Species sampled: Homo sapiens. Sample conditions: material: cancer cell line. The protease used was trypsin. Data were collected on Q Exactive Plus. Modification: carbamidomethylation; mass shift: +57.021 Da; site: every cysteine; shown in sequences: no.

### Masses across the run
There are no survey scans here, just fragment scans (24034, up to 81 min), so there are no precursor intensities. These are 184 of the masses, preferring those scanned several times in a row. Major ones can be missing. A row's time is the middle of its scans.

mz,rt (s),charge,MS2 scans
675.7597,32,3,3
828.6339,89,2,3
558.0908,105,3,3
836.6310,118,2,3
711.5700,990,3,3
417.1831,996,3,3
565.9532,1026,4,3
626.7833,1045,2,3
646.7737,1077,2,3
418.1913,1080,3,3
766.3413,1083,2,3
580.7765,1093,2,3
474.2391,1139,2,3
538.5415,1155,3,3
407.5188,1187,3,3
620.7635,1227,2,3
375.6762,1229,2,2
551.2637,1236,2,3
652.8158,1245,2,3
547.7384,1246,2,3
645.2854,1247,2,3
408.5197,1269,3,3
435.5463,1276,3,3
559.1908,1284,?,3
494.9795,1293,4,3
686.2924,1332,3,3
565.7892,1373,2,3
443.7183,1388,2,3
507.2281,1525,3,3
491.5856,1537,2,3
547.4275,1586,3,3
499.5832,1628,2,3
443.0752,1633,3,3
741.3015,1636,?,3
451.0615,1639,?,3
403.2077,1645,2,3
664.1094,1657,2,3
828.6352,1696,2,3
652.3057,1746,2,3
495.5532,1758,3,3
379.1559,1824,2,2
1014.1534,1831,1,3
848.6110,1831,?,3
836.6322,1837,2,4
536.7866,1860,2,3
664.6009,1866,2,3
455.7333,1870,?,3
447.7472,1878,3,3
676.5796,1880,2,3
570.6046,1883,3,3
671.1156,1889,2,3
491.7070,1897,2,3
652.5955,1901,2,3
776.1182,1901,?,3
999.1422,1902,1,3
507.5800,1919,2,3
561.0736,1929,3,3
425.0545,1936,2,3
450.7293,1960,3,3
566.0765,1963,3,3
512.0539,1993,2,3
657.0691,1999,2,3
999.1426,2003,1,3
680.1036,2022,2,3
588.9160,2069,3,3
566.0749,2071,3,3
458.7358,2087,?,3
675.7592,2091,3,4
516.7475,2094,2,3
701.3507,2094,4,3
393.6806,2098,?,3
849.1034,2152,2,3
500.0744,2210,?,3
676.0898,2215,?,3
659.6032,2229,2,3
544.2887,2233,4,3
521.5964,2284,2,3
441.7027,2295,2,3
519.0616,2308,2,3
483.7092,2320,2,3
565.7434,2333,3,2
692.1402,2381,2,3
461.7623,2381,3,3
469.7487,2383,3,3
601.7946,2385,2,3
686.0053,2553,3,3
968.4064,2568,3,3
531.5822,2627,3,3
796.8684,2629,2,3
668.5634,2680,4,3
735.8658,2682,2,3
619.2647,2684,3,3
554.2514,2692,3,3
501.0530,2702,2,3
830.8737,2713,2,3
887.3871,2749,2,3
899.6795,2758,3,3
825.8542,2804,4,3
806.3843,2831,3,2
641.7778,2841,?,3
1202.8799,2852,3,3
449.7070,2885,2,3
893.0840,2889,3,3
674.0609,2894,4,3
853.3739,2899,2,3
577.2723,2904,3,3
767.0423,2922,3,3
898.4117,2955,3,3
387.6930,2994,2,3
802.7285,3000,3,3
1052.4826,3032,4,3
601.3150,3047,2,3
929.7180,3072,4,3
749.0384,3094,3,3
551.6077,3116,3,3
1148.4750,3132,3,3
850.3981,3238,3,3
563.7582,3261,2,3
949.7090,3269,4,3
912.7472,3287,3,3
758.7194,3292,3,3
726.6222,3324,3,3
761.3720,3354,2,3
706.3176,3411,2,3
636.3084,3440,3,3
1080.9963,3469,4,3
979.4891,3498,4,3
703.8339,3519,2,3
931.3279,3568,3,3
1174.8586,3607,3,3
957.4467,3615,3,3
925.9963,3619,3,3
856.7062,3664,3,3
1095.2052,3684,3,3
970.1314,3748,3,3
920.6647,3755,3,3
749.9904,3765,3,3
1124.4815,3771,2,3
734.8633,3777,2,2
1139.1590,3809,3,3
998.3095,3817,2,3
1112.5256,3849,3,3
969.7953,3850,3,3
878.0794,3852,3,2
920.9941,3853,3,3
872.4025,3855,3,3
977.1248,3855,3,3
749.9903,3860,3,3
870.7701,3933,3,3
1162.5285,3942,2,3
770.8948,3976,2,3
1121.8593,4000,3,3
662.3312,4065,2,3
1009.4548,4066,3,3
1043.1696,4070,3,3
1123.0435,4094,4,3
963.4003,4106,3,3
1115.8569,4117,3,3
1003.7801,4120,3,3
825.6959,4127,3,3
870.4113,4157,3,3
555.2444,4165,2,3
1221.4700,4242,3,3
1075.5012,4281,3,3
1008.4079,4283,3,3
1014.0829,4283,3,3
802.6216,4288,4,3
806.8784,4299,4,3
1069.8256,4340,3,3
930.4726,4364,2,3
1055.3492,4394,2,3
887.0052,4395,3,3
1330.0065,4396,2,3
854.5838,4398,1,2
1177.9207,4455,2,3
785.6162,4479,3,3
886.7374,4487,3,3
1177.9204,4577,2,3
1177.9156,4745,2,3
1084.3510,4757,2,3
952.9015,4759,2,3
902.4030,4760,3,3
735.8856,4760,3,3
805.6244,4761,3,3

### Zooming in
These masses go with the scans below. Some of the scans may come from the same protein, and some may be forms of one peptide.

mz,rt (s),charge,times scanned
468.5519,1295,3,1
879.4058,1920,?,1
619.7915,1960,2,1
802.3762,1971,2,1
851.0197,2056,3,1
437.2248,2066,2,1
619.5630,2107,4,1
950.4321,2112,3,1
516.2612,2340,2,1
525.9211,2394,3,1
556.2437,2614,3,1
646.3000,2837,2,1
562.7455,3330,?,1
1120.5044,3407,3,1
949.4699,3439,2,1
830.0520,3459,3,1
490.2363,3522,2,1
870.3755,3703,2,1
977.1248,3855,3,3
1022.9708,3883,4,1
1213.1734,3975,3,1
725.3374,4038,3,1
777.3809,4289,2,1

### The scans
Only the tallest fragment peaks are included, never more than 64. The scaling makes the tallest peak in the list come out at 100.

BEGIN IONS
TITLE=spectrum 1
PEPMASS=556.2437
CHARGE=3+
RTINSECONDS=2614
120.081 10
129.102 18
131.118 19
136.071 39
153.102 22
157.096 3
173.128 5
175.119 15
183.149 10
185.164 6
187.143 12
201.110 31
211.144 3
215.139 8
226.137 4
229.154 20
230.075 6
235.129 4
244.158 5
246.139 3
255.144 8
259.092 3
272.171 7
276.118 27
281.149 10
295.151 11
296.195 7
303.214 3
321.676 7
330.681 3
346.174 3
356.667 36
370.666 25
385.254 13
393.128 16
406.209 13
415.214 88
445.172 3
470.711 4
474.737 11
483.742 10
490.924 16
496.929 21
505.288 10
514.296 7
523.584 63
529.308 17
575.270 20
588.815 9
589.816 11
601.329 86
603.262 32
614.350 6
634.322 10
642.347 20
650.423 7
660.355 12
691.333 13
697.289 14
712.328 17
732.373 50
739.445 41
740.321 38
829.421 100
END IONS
Fragment assignments: 175.119 [y1]; 183.149 [internal PL-CO]; 211.144 [internal PL]; 255.144 [y2-NH3]; 272.171 [y2]; 370.666 [b6-H3PO4++]; 385.254 [y3]; 393.128 [b3-H3PO4]; 406.209 [y7-H2O++]; 415.214 [y7++]; 445.172 [internal PMSE]; 474.737 [y8-H2O++]; 483.742 [y8++]; 514.296 [y4]; 523.584 [precursor-H3PO4+++]; 588.815 [y10++]; 601.329 [y5]; 603.262 [b5-H3PO4]; 732.373 [y6]; 740.321 [b6-H3PO4]; 829.421 [y7]
Peptide: S(+79.97)RS(+79.97)PLHPMSEIPR, probability 99%
Protein: E3 ubiquitin-protein ligase RLIM (RLIM, Q9NVW2)

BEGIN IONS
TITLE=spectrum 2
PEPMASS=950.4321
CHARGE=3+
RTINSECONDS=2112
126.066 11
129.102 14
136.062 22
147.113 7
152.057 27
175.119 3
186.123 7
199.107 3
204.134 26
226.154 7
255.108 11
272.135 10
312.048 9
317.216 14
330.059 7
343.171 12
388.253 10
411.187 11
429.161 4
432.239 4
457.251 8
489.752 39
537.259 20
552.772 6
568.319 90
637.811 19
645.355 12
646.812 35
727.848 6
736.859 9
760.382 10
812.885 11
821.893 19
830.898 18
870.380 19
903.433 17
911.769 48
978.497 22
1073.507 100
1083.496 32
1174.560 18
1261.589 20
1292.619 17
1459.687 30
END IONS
Fragment assignments: 129.102 [y1-H2O]; 147.113 [y1]; 186.123 [y2-H2O]; 199.107 [internal PT]; 204.134 [y2]; 226.154 [internal PK]; 255.108 [b2-NH3]; 272.135 [b2]; 317.216 [y3]; 343.171 [b3]; 388.253 [y4]; 411.187 [internal PPTD]; 429.161 [internal PSED]; 432.239 [b8++]; 489.752 [b9++]; 537.259 [y10++]; 552.772 [b11-H2O++]; 568.319 [b5]; 645.355 [y6]; 646.812 [b13-H3PO4++]; 760.382 [y7]; 978.497 [b9]; 1073.507 [y10]; 1174.560 [y11]; 1261.589 [y12]; 1292.619 [b13-H3PO4]; 1459.687 [y14]
Peptide: DRAPKPPTDGSTS(+79.97)PTSTPSEDQEALGK, probability 50% or DRAPKPPTDGS(+79.97)TSPTSTPSEDQEALGK, probability 50%
Protein: Lysine-specific demethylase 2B (KDM2B, Q8NHM5)

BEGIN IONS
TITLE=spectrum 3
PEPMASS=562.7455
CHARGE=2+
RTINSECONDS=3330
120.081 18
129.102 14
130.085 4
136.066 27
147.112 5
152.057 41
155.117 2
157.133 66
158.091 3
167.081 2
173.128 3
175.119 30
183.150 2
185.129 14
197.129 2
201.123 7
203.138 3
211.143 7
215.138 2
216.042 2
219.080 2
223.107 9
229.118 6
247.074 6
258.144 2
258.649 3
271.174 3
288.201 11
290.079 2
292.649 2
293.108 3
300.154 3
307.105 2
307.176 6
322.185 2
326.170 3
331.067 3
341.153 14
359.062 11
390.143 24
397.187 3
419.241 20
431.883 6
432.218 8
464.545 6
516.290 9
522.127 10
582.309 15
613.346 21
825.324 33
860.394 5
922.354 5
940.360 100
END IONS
Fragment assignments: 157.133 [a2]; 158.091 [y1-NH3]; 175.119 [y1]; 185.129 [b2]; 201.123 [internal LD-CO]; 216.042 [immonium Y(ph)]; 229.118 [internal LD]; 271.174 [y2-NH3]; 288.201 [y2]; 300.154 [b3]; 331.067 [internal DY(+79.97)-CO]; 359.062 [internal DY(+79.97)]; 419.241 [y3]; 522.127 [internal DY(+79.97)Y]; 582.309 [y4]; 825.324 [y5]; 922.354 [y6-H2O]; 940.360 [y6]
Peptide: ALDY(+79.97)YMLR, probability 98%
Protein: Talin-1 (TLN1, Q9Y490)

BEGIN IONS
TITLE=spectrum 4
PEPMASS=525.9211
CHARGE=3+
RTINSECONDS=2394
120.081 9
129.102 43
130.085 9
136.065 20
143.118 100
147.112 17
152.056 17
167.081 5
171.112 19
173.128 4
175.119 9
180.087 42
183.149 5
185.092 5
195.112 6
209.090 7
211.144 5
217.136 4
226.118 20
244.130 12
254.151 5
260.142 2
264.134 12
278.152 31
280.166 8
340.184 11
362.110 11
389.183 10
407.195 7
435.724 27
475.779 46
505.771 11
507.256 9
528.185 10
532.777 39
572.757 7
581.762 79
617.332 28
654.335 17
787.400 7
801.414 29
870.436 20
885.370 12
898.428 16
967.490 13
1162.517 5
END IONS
Fragment assignments: 129.102 [y1-H2O]; 130.085 [y1-NH3]; 143.118 [a2]; 147.112 [y1]; 167.081 [internal PS-H2O]; 171.112 [b2]; 183.149 [internal PI-CO]; 185.092 [internal PS]; 195.112 [internal PP]; 211.144 [internal PI]; 244.130 [internal DK]; 260.142 [y2-H2O]; 278.152 [y2]; 340.184 [internal PIE]; 362.110 [internal PPS(+79.97)]; 389.183 [y3-H2O]; 407.195 [y3]; 435.724 [y8-H3PO4++]; 532.777 [y10-H3PO4++]; 572.757 [y10-H2O++]; 581.762 [y10++]; 617.332 [y5]; 654.335 [y12-H3PO4++]; 801.414 [y7]; 870.436 [y8-H3PO4]; 967.490 [y9-H3PO4]; 1162.517 [y10]
Peptide: AVDKPPS(+79.97)PSPIEMK, probability 98%
Protein: BCL11 transcription factor A (BCL11A, Q9H165)

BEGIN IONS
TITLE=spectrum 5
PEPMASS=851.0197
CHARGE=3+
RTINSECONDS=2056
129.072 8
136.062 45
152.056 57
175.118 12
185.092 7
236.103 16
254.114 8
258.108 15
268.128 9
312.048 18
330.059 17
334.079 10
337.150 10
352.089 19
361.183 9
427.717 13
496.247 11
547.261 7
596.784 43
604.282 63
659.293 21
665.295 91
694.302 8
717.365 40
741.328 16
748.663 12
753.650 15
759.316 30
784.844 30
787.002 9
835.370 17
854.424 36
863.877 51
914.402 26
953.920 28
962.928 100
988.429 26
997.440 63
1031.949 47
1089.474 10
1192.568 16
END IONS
Fragment assignments: 175.118 [y1]; 185.092 [internal PS]; 258.108 [b3-H2O]; 334.079 [internal PSS(+79.97)-H2O]; 352.089 [internal PSS(+79.97)]; 361.183 [y3]; 427.717 [y7++]; 496.247 [y8++]; 547.261 [y4]; 596.784 [y11++]; 604.282 [y5]; 717.365 [y6]; 741.328 [y14++]; 759.316 [y22+++]; 784.844 [y15++]; 835.370 [y16++]; 854.424 [y7]; 863.877 [y17++]; 914.402 [y18++]; 962.928 [y19++]; 997.440 [y20-H3PO4++]; 1089.474 [y22-H3PO4++]; 1192.568 [y11]
Peptide: SSTPSS(+79.97)PTGTSSSDSGGHHIGWGER, probability 85% or SST(+79.97)PSSPTGTSSSDSGGHHIGWGER, probability 5%
Protein: Phosphorylase b kinase regulatory subunit alpha, liver isoform (PHKA2, P46019)

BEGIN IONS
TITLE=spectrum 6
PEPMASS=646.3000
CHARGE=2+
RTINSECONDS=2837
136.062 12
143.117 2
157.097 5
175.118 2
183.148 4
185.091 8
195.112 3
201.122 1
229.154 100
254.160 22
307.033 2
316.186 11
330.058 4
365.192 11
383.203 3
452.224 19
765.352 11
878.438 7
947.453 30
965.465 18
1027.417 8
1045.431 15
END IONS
Fragment assignments: 157.097 [internal PS-CO]; 185.091 [internal PS]; 201.122 [internal IS]; 229.154 [y2]; 254.160 [b2]; 316.186 [y3]; 365.192 [b3-H2O]; 383.203 [b3]; 452.224 [b4-H3PO4]; 765.352 [b7-H3PO4]; 878.438 [b8-H3PO4]; 965.465 [b9-H3PO4]; 1045.431 [b9-H2O]
Peptide: RPES(+79.97)PSEISPI, probability 95%
Protein: Wings apart-like protein homolog (WAPL, Q7Z5K2)

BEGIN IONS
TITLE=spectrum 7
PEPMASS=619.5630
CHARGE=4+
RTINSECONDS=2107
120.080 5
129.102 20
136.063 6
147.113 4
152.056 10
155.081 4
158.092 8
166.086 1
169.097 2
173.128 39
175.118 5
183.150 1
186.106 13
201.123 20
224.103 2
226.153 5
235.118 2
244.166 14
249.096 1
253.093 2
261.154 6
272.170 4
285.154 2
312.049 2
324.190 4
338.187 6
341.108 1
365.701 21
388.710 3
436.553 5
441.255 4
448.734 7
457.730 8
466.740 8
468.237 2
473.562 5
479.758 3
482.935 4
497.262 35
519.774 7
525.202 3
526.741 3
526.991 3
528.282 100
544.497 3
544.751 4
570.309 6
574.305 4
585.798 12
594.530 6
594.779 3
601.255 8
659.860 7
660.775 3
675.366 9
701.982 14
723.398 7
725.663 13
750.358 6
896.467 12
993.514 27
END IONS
Fragment assignments: 129.102 [y1-H2O]; 147.113 [y1]; 158.092 [a2]; 226.153 [y2-H2O]; 244.166 [y2]; 285.154 [b3]; 338.187 [b6++]; 388.710 [b7++]; 441.255 [b4]; 448.734 [y8++]; 466.740 [b9-H3PO4++]; 497.262 [y9++]; 675.366 [b6]; 723.398 [y14++]; 896.467 [y8]; 993.514 [y9]
Peptide: NAVRPHTSS(+79.97)PGLGKPPGPCLQPK, probability 75% or NAVRPHTS(+79.97)SPGLGKPPGPCLQPK, probability 15%
Protein: Mediator of RNA polymerase II transcription subunit 26 (MED26, O95402)

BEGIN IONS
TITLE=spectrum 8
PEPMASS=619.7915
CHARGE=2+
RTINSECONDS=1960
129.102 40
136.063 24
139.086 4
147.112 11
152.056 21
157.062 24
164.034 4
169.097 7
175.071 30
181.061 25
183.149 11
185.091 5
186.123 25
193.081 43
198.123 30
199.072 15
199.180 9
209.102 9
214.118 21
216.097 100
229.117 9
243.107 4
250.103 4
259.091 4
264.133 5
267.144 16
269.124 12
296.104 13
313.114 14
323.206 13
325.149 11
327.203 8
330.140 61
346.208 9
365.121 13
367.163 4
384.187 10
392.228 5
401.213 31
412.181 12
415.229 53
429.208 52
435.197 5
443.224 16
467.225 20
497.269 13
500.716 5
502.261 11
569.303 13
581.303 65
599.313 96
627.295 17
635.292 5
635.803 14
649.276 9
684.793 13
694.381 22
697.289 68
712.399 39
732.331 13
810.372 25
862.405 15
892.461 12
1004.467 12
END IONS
Fragment assignments: 129.102 [y1-H2O]; 147.112 [y1]; 185.091 [internal PS]; 186.123 [internal NV-CO]; 199.072 [b2-NH3]; 214.118 [internal NV]; 216.097 [b2]; 243.107 [internal QN]; 313.114 [b3-NH3]; 327.203 [internal NVI]; 330.140 [b3]; 346.208 [y3]; 401.213 [a4]; 412.181 [b4-NH3]; 415.229 [y4-H3PO4]; 429.208 [b4]; 502.261 [y5-H3PO4]; 599.313 [y6-H3PO4]; 697.289 [y6]; 712.399 [y7-H3PO4]; 810.372 [y7]
Peptide: SQNVIPSS(+79.97)AQK, probability 90% or SQNVIPS(+79.97)SAQK, probability 5%
Protein: Centromere protein C (CENPC, Q03188)

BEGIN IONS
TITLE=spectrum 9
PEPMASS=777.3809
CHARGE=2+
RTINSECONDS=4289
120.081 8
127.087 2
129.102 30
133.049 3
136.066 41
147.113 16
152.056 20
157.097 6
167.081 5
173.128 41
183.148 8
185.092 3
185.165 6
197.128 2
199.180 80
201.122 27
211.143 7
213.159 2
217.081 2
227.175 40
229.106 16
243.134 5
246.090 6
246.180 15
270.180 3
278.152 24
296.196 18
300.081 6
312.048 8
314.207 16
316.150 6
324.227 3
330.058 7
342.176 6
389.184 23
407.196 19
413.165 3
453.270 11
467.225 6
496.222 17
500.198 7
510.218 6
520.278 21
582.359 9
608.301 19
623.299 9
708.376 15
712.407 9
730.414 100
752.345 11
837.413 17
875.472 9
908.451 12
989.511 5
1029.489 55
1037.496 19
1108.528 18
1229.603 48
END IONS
Fragment assignments: 129.102 [y1-H2O]; 147.113 [y1]; 173.128 [internal LS-CO]; 183.148 [internal PL-CO]; 199.180 [a2]; 201.122 [internal LS]; 211.143 [internal PL]; 227.175 [b2]; 243.134 [internal LE]; 278.152 [y2]; 296.196 [b3-H2O]; 314.207 [b3]; 316.150 [internal SLD]; 324.227 [internal PLL]; 389.184 [y3-H2O]; 407.196 [y3]; 453.270 [internal PLLE]; 520.278 [y4]; 712.407 [y6-H2O]; 730.414 [y6]; 1029.489 [y9-H3PO4]; 1229.603 [y11-H3PO4]
Peptide: ILSLDS(+79.97)DPLLEMK, probability 99%
Protein: Wings apart-like protein homolog (WAPL, Q7Z5K2)

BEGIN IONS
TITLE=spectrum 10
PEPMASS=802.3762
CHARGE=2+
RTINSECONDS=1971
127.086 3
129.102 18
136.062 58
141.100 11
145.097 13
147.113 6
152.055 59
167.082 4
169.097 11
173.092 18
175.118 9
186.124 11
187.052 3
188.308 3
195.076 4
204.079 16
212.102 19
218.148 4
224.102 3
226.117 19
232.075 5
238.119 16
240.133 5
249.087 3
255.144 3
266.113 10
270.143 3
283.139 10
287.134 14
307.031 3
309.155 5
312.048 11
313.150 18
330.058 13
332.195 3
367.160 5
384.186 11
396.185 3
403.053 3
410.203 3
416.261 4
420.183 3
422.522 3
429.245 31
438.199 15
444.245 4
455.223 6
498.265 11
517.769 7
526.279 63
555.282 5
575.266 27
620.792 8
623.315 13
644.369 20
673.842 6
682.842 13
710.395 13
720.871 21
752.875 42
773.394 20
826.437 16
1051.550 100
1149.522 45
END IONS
Fragment assignments: 129.102 [y1-H2O]; 141.100 [internal PA-CO]; 145.097 [a2]; 147.113 [y1]; 169.097 [internal PA]; 173.092 [b2]; 212.102 [internal NP]; 218.148 [y2]; 226.117 [internal PQ]; 283.139 [internal ANP]; 287.134 [b3]; 313.150 [internal PQS]; 332.195 [y3]; 367.160 [b4-NH3]; 384.186 [b4]; 429.245 [y4]; 438.199 [b5-NH3]; 455.223 [b5]; 498.265 [y5-H3PO4]; 526.279 [y10-H3PO4++]; 575.266 [y10++]; 826.437 [y8-H3PO4]; 1051.550 [y10-H3PO4]; 1149.522 [y10]
Peptide: TANPAPQSQLS(+79.97)PNAK, probability 95%
Protein: Protein Tob2 (TOB2, Q14106)

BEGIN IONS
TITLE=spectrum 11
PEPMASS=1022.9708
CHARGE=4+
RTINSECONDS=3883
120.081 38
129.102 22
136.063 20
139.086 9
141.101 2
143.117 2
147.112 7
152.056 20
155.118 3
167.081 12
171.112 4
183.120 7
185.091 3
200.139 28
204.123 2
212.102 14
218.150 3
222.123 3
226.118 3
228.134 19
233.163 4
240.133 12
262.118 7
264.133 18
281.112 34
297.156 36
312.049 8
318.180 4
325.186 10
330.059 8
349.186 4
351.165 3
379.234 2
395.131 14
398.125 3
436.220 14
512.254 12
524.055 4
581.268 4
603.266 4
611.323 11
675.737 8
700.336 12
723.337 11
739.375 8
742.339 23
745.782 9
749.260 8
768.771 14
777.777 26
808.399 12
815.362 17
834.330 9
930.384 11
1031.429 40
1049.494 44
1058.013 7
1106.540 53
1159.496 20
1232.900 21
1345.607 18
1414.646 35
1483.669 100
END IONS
Fragment assignments: 120.081 [immonium F]; 129.102 [y1-H2O]; 147.112 [y1]; 167.081 [internal PS-H2O]; 185.091 [internal PS]; 200.139 [a2]; 212.102 [internal PN]; 218.150 [y2]; 228.134 [b2]; 297.156 [b3-H3PO4]; 325.186 [internal IPN]; 349.186 [y3]; 395.131 [b3]; 436.220 [y4]; 512.254 [internal PPSMV]; 611.323 [internal PPSMVV]; 742.339 [y13++]; 808.399 [b8-H3PO4]; 815.362 [y7]; 930.384 [y8]; 1031.429 [y9]; 1159.496 [y10]; 1414.646 [y24++]; 1483.669 [y13]
Peptide: NLS(+79.97)PPSMVVQKPDYLNDFTHEIPNIQTDSYESMAK, probability 90%
Protein: Zinc finger protein Pegasus (IKZF5, Q9H5V7)

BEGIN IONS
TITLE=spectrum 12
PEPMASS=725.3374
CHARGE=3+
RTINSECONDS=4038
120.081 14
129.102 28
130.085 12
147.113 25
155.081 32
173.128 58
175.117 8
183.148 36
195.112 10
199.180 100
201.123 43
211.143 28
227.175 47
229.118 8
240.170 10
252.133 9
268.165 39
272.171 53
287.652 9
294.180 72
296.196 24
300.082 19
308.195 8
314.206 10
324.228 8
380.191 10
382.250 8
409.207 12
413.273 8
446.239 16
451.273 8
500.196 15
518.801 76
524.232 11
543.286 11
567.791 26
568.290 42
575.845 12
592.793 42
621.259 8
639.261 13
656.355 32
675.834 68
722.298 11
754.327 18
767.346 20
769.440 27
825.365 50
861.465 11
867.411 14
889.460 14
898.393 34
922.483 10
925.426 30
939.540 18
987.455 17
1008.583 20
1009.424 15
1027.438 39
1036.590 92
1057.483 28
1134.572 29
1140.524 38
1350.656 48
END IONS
Compared with scan 9, the neutral mass is about 620.24 Da heavier. Recurring here: scan 9's b2, b3 and y1. Shifted by that mass: scan 9's y2 to 898.393 (y7 here), y3 to 1027.438 (y8 here), y4 to 1140.524 (y9 here), y6 to 1350.656 (y11 here).
Fragment assignments: 120.081 [immonium F]; 129.102 [y1-H2O]; 130.085 [y1-NH3]; 147.113 [y1]; 173.128 [internal LS-CO]; 183.148 [internal PL-CO]; 199.180 [a2]; 201.123 [internal LS]; 211.143 [internal PL]; 227.175 [b2]; 229.118 [internal LD]; 294.180 [y2]; 296.196 [b3-H2O]; 314.206 [b3]; 324.228 [internal PLL]; 409.207 [y3]; 524.232 [y4]; 639.261 [y5]; 675.834 [y11++]; 825.365 [y14-H3PO4++]; 898.393 [y7]; 925.426 [y16-H3PO4++]; 1009.424 [y8-H2O]; 1027.438 [y8]; 1140.524 [y9]; 1350.656 [y11]
Peptide: ILSLDS(+79.97)DPLLEMKDDDFK, probability 98%
Protein: Wings apart-like protein homolog (WAPL, Q7Z5K2)

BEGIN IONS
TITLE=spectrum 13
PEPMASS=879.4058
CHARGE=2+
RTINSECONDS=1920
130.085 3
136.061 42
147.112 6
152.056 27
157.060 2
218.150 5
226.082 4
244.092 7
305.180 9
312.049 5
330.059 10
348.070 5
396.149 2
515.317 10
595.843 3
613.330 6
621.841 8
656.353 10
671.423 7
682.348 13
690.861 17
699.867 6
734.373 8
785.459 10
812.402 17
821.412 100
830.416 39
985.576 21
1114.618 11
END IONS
Fragment assignments: 130.085 [y1-NH3]; 147.112 [y1]; 157.060 [b2-H2O]; 218.150 [y2]; 244.092 [b3-H2O]; 305.180 [y3]; 515.317 [y5]; 613.330 [y11-NH3++]; 621.841 [y11++]; 656.353 [y12-H3PO4++]; 671.423 [y6]; 699.867 [y13-H3PO4++]; 785.459 [y7]; 830.416 [precursor-H3PO4++]; 985.576 [y9]; 1114.618 [y10]
Peptide: SSSSS(+79.97)QESLNRPLSAK, probability 85% or SSSS(+79.97)SQESLNRPLSAK, probability 5%
Protein: CLIP-associating protein 1 (CLASP1, Q7Z460)

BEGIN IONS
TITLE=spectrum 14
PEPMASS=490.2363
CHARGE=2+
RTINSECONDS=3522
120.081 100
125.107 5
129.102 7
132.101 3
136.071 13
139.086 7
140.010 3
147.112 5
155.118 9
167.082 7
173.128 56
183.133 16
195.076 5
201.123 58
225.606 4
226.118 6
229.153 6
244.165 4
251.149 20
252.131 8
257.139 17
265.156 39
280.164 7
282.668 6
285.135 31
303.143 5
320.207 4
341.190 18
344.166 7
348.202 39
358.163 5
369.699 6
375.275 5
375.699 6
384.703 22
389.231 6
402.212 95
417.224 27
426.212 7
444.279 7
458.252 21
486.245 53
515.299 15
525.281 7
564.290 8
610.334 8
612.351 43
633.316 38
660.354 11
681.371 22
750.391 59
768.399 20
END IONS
Fragment assignments: 120.081 [immonium F]; 173.128 [a2]; 201.123 [b2]; 251.149 [internal LH]; 257.139 [internal HF-CO]; 265.156 [y2]; 285.135 [internal HF]; 341.190 [y6-H3PO4++]; 348.202 [internal PLH]; 358.163 [b6++]; 384.703 [y7-H3PO4++]; 402.212 [y3]; 515.299 [y4]; 612.351 [y5]; 681.371 [y6-H3PO4]; 768.399 [y7-H3PO4]
Peptide: LSS(+79.97)PLHFV, probability 99%
Protein: Reticulophagy regulator 2 (RETREG2, Q8NC44)

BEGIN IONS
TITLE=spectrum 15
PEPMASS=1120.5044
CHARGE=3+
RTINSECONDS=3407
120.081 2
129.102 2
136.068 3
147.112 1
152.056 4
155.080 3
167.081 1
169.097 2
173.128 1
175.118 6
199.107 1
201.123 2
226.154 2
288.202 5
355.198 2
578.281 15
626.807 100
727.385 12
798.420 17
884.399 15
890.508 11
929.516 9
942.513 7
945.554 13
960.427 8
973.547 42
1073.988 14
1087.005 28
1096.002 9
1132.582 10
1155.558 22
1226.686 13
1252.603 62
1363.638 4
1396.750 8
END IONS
Fragment assignments: 155.080 [internal PG]; 173.128 [internal VT-CO]; 175.118 [y1]; 199.107 [internal PT]; 201.123 [internal VT]; 288.202 [y2]; 355.198 [internal PGVT]; 578.281 [y10++]; 626.807 [y11++]; 727.385 [y6]; 798.420 [y7]; 884.399 [y16++]; 973.547 [b9-H3PO4]; 1096.002 [y21-H3PO4++]; 1155.558 [y10]; 1226.686 [b12-H3PO4]; 1252.603 [y11]; 1363.638 [y12-H2O]
Peptide: T(+79.97)PPRDLPTIPGVTS(+79.97)PSSDEPPMEASQSHLR, probability 55% or TPPRDLPT(+79.97)IPGVTS(+79.97)PSSDEPPMEASQSHLR, probability 30%
Protein: Eukaryotic translation initiation factor 4E-binding protein 1 (EIF4EBP1, Q13541), if the peptide is right

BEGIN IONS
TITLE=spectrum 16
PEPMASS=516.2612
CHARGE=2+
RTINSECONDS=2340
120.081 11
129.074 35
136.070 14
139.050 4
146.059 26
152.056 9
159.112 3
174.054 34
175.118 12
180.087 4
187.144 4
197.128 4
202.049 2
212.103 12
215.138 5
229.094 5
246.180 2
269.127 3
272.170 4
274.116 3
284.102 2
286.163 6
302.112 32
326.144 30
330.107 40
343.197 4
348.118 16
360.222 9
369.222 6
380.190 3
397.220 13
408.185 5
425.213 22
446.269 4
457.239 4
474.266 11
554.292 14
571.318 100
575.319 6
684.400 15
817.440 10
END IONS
Fragment assignments: no ion series assigned
Peptide: not identified

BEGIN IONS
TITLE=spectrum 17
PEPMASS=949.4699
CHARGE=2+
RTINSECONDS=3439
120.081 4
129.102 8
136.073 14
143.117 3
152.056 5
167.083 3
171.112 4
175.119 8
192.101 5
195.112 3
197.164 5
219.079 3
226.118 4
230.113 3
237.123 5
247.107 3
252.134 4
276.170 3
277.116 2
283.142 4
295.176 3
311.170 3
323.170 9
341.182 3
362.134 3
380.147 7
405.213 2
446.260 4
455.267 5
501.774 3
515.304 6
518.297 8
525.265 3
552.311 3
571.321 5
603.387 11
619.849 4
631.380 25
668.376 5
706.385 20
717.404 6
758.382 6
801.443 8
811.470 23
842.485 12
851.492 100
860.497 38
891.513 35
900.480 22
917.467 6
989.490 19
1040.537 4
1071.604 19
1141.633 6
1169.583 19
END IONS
Fragment assignments: 120.081 [immonium F]; 175.119 [y1]; 276.170 [b2]; 405.213 [b3]; 446.260 [y8-H3PO4++]; 515.304 [y4]; 518.297 [b4]; 603.387 [a5]; 631.380 [b5]; 811.470 [b7-H3PO4]; 891.513 [y8-H3PO4]; 900.480 [precursor-H3PO4++]; 989.490 [y8]; 1169.583 [y10-H3PO4]
Peptide: KFELLPT(+79.97)PPLS(+79.97)PSRR, probability 95%
Protein: Myc proto-oncogene protein (MYC, P01106)

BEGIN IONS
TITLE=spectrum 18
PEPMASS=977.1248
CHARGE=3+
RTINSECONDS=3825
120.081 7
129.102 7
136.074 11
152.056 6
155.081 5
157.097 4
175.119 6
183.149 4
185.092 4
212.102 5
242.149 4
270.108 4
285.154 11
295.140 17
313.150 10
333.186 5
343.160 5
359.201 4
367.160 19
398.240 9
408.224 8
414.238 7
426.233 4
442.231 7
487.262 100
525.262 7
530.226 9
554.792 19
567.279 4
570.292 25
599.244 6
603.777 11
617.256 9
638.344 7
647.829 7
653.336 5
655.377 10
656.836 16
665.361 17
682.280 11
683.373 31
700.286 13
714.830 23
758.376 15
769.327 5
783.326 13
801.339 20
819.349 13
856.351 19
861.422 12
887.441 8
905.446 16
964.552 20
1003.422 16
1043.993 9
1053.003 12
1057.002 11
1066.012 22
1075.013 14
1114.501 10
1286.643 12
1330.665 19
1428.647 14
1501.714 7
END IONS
Fragment assignments: 120.081 [immonium F]; 129.102 [internal GV-CO]; 136.074 [immonium Y]; 155.081 [internal PG]; 157.097 [internal GV]; 175.119 [y1]; 212.102 [internal PGG]; 242.149 [internal QL]; 270.108 [internal PGD]; 285.154 [internal GVQ]; 313.150 [internal TPGG]; 333.186 [y3]; 343.160 [b4]; 367.160 [internal PPGD]; 398.240 [internal GVQL]; 426.233 [internal PGGTL]; 442.231 [b5]; 487.262 [y5]; 530.226 [internal PPGDY]; 570.292 [b6]; 617.256 [internal PPGDYS]; 655.377 [a7]; 665.361 [b7-H2O]; 683.373 [b7]; 714.830 [y14++]; 758.376 [y8-H3PO4]; 769.327 [y7]; 856.351 [y8]; 905.446 [y9-H3PO4]; 1003.422 [y9]; 1075.013 [y22-H3PO4++]; 1330.665 [y14-H3PO4]; 1428.647 [y14]; 1501.714 [b15]
Peptide: LGDGVQLPPGDYSTTPGGTLFSTT(+79.97)PGGTR, probability 65% or LGDGVQLPPGDYSTTPGGTLFST(+79.97)TPGGTR, probability 20%
Protein: Eukaryotic translation initiation factor 4E-binding protein 1 (EIF4EBP1, Q13541)

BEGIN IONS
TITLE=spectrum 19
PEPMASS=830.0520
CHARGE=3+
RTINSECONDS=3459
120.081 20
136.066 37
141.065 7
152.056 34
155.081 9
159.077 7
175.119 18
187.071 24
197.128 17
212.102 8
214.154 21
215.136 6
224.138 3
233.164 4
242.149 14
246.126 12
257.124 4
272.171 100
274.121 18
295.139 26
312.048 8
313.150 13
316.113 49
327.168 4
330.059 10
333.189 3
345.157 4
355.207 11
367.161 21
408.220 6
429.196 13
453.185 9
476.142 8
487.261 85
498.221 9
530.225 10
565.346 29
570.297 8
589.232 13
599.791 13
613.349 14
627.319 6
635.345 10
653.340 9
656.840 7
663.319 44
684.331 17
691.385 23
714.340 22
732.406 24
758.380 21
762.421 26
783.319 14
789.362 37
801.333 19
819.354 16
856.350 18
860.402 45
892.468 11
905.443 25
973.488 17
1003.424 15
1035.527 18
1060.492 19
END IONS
Fragment assignments: 120.081 [immonium F]; 175.119 [y1]; 212.102 [internal PGG]; 214.154 [a2]; 224.138 [b2-H2O]; 242.149 [b2]; 313.150 [internal TPGG]; 333.189 [y3]; 367.161 [internal PPGD]; 487.261 [y5]; 530.225 [internal PPGDY]; 570.297 [y6-H3PO4]; 758.380 [y8-H3PO4]; 856.350 [y8]; 905.443 [y9-H3PO4]; 1003.424 [y9]; 1060.492 [b10]
Peptide: QLPPGDYSTTPGGTLFSTT(+79.97)PGGTR, probability 80%
Protein: Eukaryotic translation initiation factor 4E-binding protein 1 (EIF4EBP1, Q13541), if the peptide is right

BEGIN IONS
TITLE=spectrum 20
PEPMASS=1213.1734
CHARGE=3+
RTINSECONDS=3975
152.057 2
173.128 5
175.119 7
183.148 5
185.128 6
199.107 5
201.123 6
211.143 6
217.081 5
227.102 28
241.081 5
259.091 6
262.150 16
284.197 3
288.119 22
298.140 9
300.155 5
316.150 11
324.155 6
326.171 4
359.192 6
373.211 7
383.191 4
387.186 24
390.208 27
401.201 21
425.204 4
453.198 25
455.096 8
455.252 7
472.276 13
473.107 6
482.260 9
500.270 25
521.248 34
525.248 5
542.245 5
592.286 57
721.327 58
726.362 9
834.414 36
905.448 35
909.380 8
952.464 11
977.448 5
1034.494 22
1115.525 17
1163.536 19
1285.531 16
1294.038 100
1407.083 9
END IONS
Fragment assignments: 173.128 [a2]; 175.119 [y1]; 183.148 [internal LP-CO]; 185.128 [internal AL]; 199.107 [internal PE-CO]; 201.123 [b2]; 211.143 [internal LP]; 217.081 [internal TD]; 227.102 [internal PE]; 241.081 [internal EE-H2O]; 259.091 [internal EE]; 262.150 [y2]; 288.119 [internal TDA]; 298.140 [b3-H2O]; 300.155 [internal DAL]; 316.150 [b3]; 324.155 [internal PEP]; 359.192 [a4]; 387.186 [b4]; 390.208 [y3]; 401.201 [internal TDAL]; 453.198 [internal PEPE]; 472.276 [a5]; 482.260 [b5-H2O]; 500.270 [b5]; 521.248 [y4]; 525.248 [internal PPGAMA]; 592.286 [y5]; 721.327 [y6]; 726.362 [b7]; 834.414 [y7]; 905.448 [y8]; 952.464 [b9]; 1034.494 [y9]; 1163.536 [y10]
Peptide: VTDALPEPEPPGAMAAS(+79.97)EDEEEEEEALEAMQSR, probability 99%
Protein: Charged multivesicular body protein 3 (CHMP3, Q9Y3E7)

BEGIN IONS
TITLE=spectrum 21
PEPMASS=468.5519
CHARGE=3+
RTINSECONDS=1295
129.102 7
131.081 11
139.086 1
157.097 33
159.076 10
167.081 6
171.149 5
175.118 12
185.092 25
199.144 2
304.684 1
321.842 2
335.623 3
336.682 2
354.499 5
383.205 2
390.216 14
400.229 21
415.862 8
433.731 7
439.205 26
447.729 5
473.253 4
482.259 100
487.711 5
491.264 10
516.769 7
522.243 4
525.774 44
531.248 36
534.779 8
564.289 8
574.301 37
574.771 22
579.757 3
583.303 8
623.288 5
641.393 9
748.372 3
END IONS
Fragment assignments: 131.081 [a2]; 157.097 [internal SP-CO]; 159.076 [b2]; 167.081 [internal SP-H2O]; 175.118 [y1]; 185.092 [internal SP]; 383.205 [y3-NH3]; 390.216 [y7-H3PO4++]; 400.229 [y3]; 415.862 [y11+++]; 433.731 [y8-H3PO4++]; 439.205 [y7++]; 482.259 [y9-H3PO4++]; 522.243 [y9-H2O++]; 525.774 [y10-H3PO4++]; 531.248 [y9++]; 574.301 [y11-H3PO4++]; 623.288 [y11++]
Peptide: ASPSPSPGRS(+79.97)PQR, probability 99%
Protein: Protein ELYS (AHCTF1, Q8WYP5)

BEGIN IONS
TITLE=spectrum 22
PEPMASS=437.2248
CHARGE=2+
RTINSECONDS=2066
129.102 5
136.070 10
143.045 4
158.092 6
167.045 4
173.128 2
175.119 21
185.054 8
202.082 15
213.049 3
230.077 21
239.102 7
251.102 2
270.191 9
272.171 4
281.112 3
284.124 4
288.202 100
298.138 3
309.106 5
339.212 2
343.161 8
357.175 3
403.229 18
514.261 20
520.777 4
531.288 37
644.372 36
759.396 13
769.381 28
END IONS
Fragment assignments: 158.092 [y1-NH3]; 175.119 [y1]; 202.082 [a2]; 213.049 [b2-NH3]; 230.077 [b2]; 270.191 [y2-H2O]; 288.202 [y2]; 343.161 [b3]; 357.175 [internal LNE]; 514.261 [y4-NH3]; 531.288 [y4]; 644.372 [y5]; 759.396 [y6]
Peptide: NDLNELR, probability 99%
Protein: Unconventional myosin-Vb (MYO5B, Q9ULV0)

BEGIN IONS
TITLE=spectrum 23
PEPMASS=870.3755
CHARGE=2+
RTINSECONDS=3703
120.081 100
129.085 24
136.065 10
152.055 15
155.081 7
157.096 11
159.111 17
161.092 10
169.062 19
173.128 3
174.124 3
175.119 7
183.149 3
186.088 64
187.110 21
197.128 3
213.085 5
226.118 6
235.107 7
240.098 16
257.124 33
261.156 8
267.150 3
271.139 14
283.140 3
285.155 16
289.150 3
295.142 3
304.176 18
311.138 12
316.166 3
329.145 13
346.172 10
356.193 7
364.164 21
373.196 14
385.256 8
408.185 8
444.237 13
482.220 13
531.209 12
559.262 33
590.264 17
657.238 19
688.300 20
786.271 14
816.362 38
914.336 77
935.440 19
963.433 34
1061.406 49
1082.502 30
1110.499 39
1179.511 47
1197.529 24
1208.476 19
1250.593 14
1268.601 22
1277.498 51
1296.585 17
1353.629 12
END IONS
Fragment assignments: 120.081 [immonium F]; 157.096 [internal VG]; 161.092 [y2]; 186.088 [internal GQ]; 235.107 [internal FS]; 257.124 [internal GQA]; 267.150 [internal FF-CO]; 271.139 [y3-H2O]; 285.155 [internal VGQ]; 289.150 [y3]; 295.142 [internal FF]; 304.176 [b2]; 329.145 [y4-NH3]; 346.172 [y4]; 356.193 [internal VGQA]; 373.196 [b3-H3PO4]; 444.237 [b4-H3PO4]; 482.220 [b8-H3PO4++]; 531.209 [b8++]; 559.262 [b5-H3PO4]; 657.238 [b5]; 688.300 [b6-H3PO4]; 816.362 [b7-H3PO4]; 914.336 [b7]; 963.433 [b8-H3PO4]; 1061.406 [b8]; 1110.499 [b9-H3PO4]; 1197.529 [b10-H3PO4]; 1208.476 [b9]; 1277.498 [b10-H2O]; 1353.629 [b12-H3PO4]
Peptide: RFS(+79.97)ADEQFFSVGQAA, probability 99%
Protein: Phosphorylase b kinase regulatory subunit alpha, liver isoform (PHKA2, P46019)

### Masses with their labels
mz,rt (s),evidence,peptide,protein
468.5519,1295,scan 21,ASPSPSPGRS(+79.97)PQR,AHCTF1
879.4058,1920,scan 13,SSSSS(+79.97)QESLNRPLSAK (site uncertain),CLASP1
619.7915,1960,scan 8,SQNVIPSS(+79.97)AQK (site uncertain),CENPC
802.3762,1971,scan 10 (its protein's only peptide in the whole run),TANPAPQSQLS(+79.97)PNAK,TOB2 (rests on one peptide)
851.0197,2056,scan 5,SSTPSS(+79.97)PTGTSSSDSGGHHIGWGER (site uncertain),PHKA2
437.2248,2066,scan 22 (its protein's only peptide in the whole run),NDLNELR,MYO5B (rests on one peptide)
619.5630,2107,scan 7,NAVRPHTSS(+79.97)PGLGKPPGPCLQPK (site uncertain),MED26
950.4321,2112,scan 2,DRAPKPPTDGSTS(+79.97)PTSTPSEDQEALGK (site uncertain),KDM2B
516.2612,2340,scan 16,unlabelled,-
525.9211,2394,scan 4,AVDKPPS(+79.97)PSPIEMK,BCL11A
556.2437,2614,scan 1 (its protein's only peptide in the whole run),S(+79.97)RS(+79.97)PLHPMSEIPR,RLIM (rests on one peptide)
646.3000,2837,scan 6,RPES(+79.97)PSEISPI,WAPL
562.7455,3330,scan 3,ALDY(+79.97)YMLR,TLN1
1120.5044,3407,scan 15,T(+79.97)PPRDLPTIPGVTS(+79.97)PSSDEPPMEASQSHLR (uncertain),"EIF4EBP1, if the peptide is right"
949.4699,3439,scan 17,KFELLPT(+79.97)PPLS(+79.97)PSRR,MYC
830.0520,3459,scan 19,QLPPGDYSTTPGGTLFSTT(+79.97)PGGTR (uncertain),"EIF4EBP1, if the peptide is right"
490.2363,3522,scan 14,LSS(+79.97)PLHFV,RETREG2
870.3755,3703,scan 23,RFS(+79.97)ADEQFFSVGQAA,PHKA2
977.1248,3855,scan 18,LGDGVQLPPGDYSTTPGGTLFSTT(+79.97)PGGTR (site uncertain),EIF4EBP1
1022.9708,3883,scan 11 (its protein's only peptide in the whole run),NLS(+79.97)PPSMVVQKPDYLNDFTHEIPNIQTDSYESMAK,IKZF5 (rests on one peptide)
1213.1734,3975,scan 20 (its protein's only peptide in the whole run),VTDALPEPEPPGAMAAS(+79.97)EDEEEEEEALEAMQSR,CHMP3 (rests on one peptide)
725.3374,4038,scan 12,ILSLDS(+79.97)DPLLEMKDDDFK,WAPL
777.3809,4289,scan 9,ILSLDS(+79.97)DPLLEMK,WAPL

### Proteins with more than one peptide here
- Scans 5 and 23: 2 peptides of Phosphorylase b kinase regulatory subunit alpha, liver isoform (PHKA2, P46019). These scans cover residues 1013-1027 and 1039-1063 of its 1235 residues.
- Scans 6, 9 and 12: 3 peptides of Wings apart-like protein homolog (WAPL, Q7Z5K2). These scans cover residues 218-228 and 252-269 of its 1190 residues.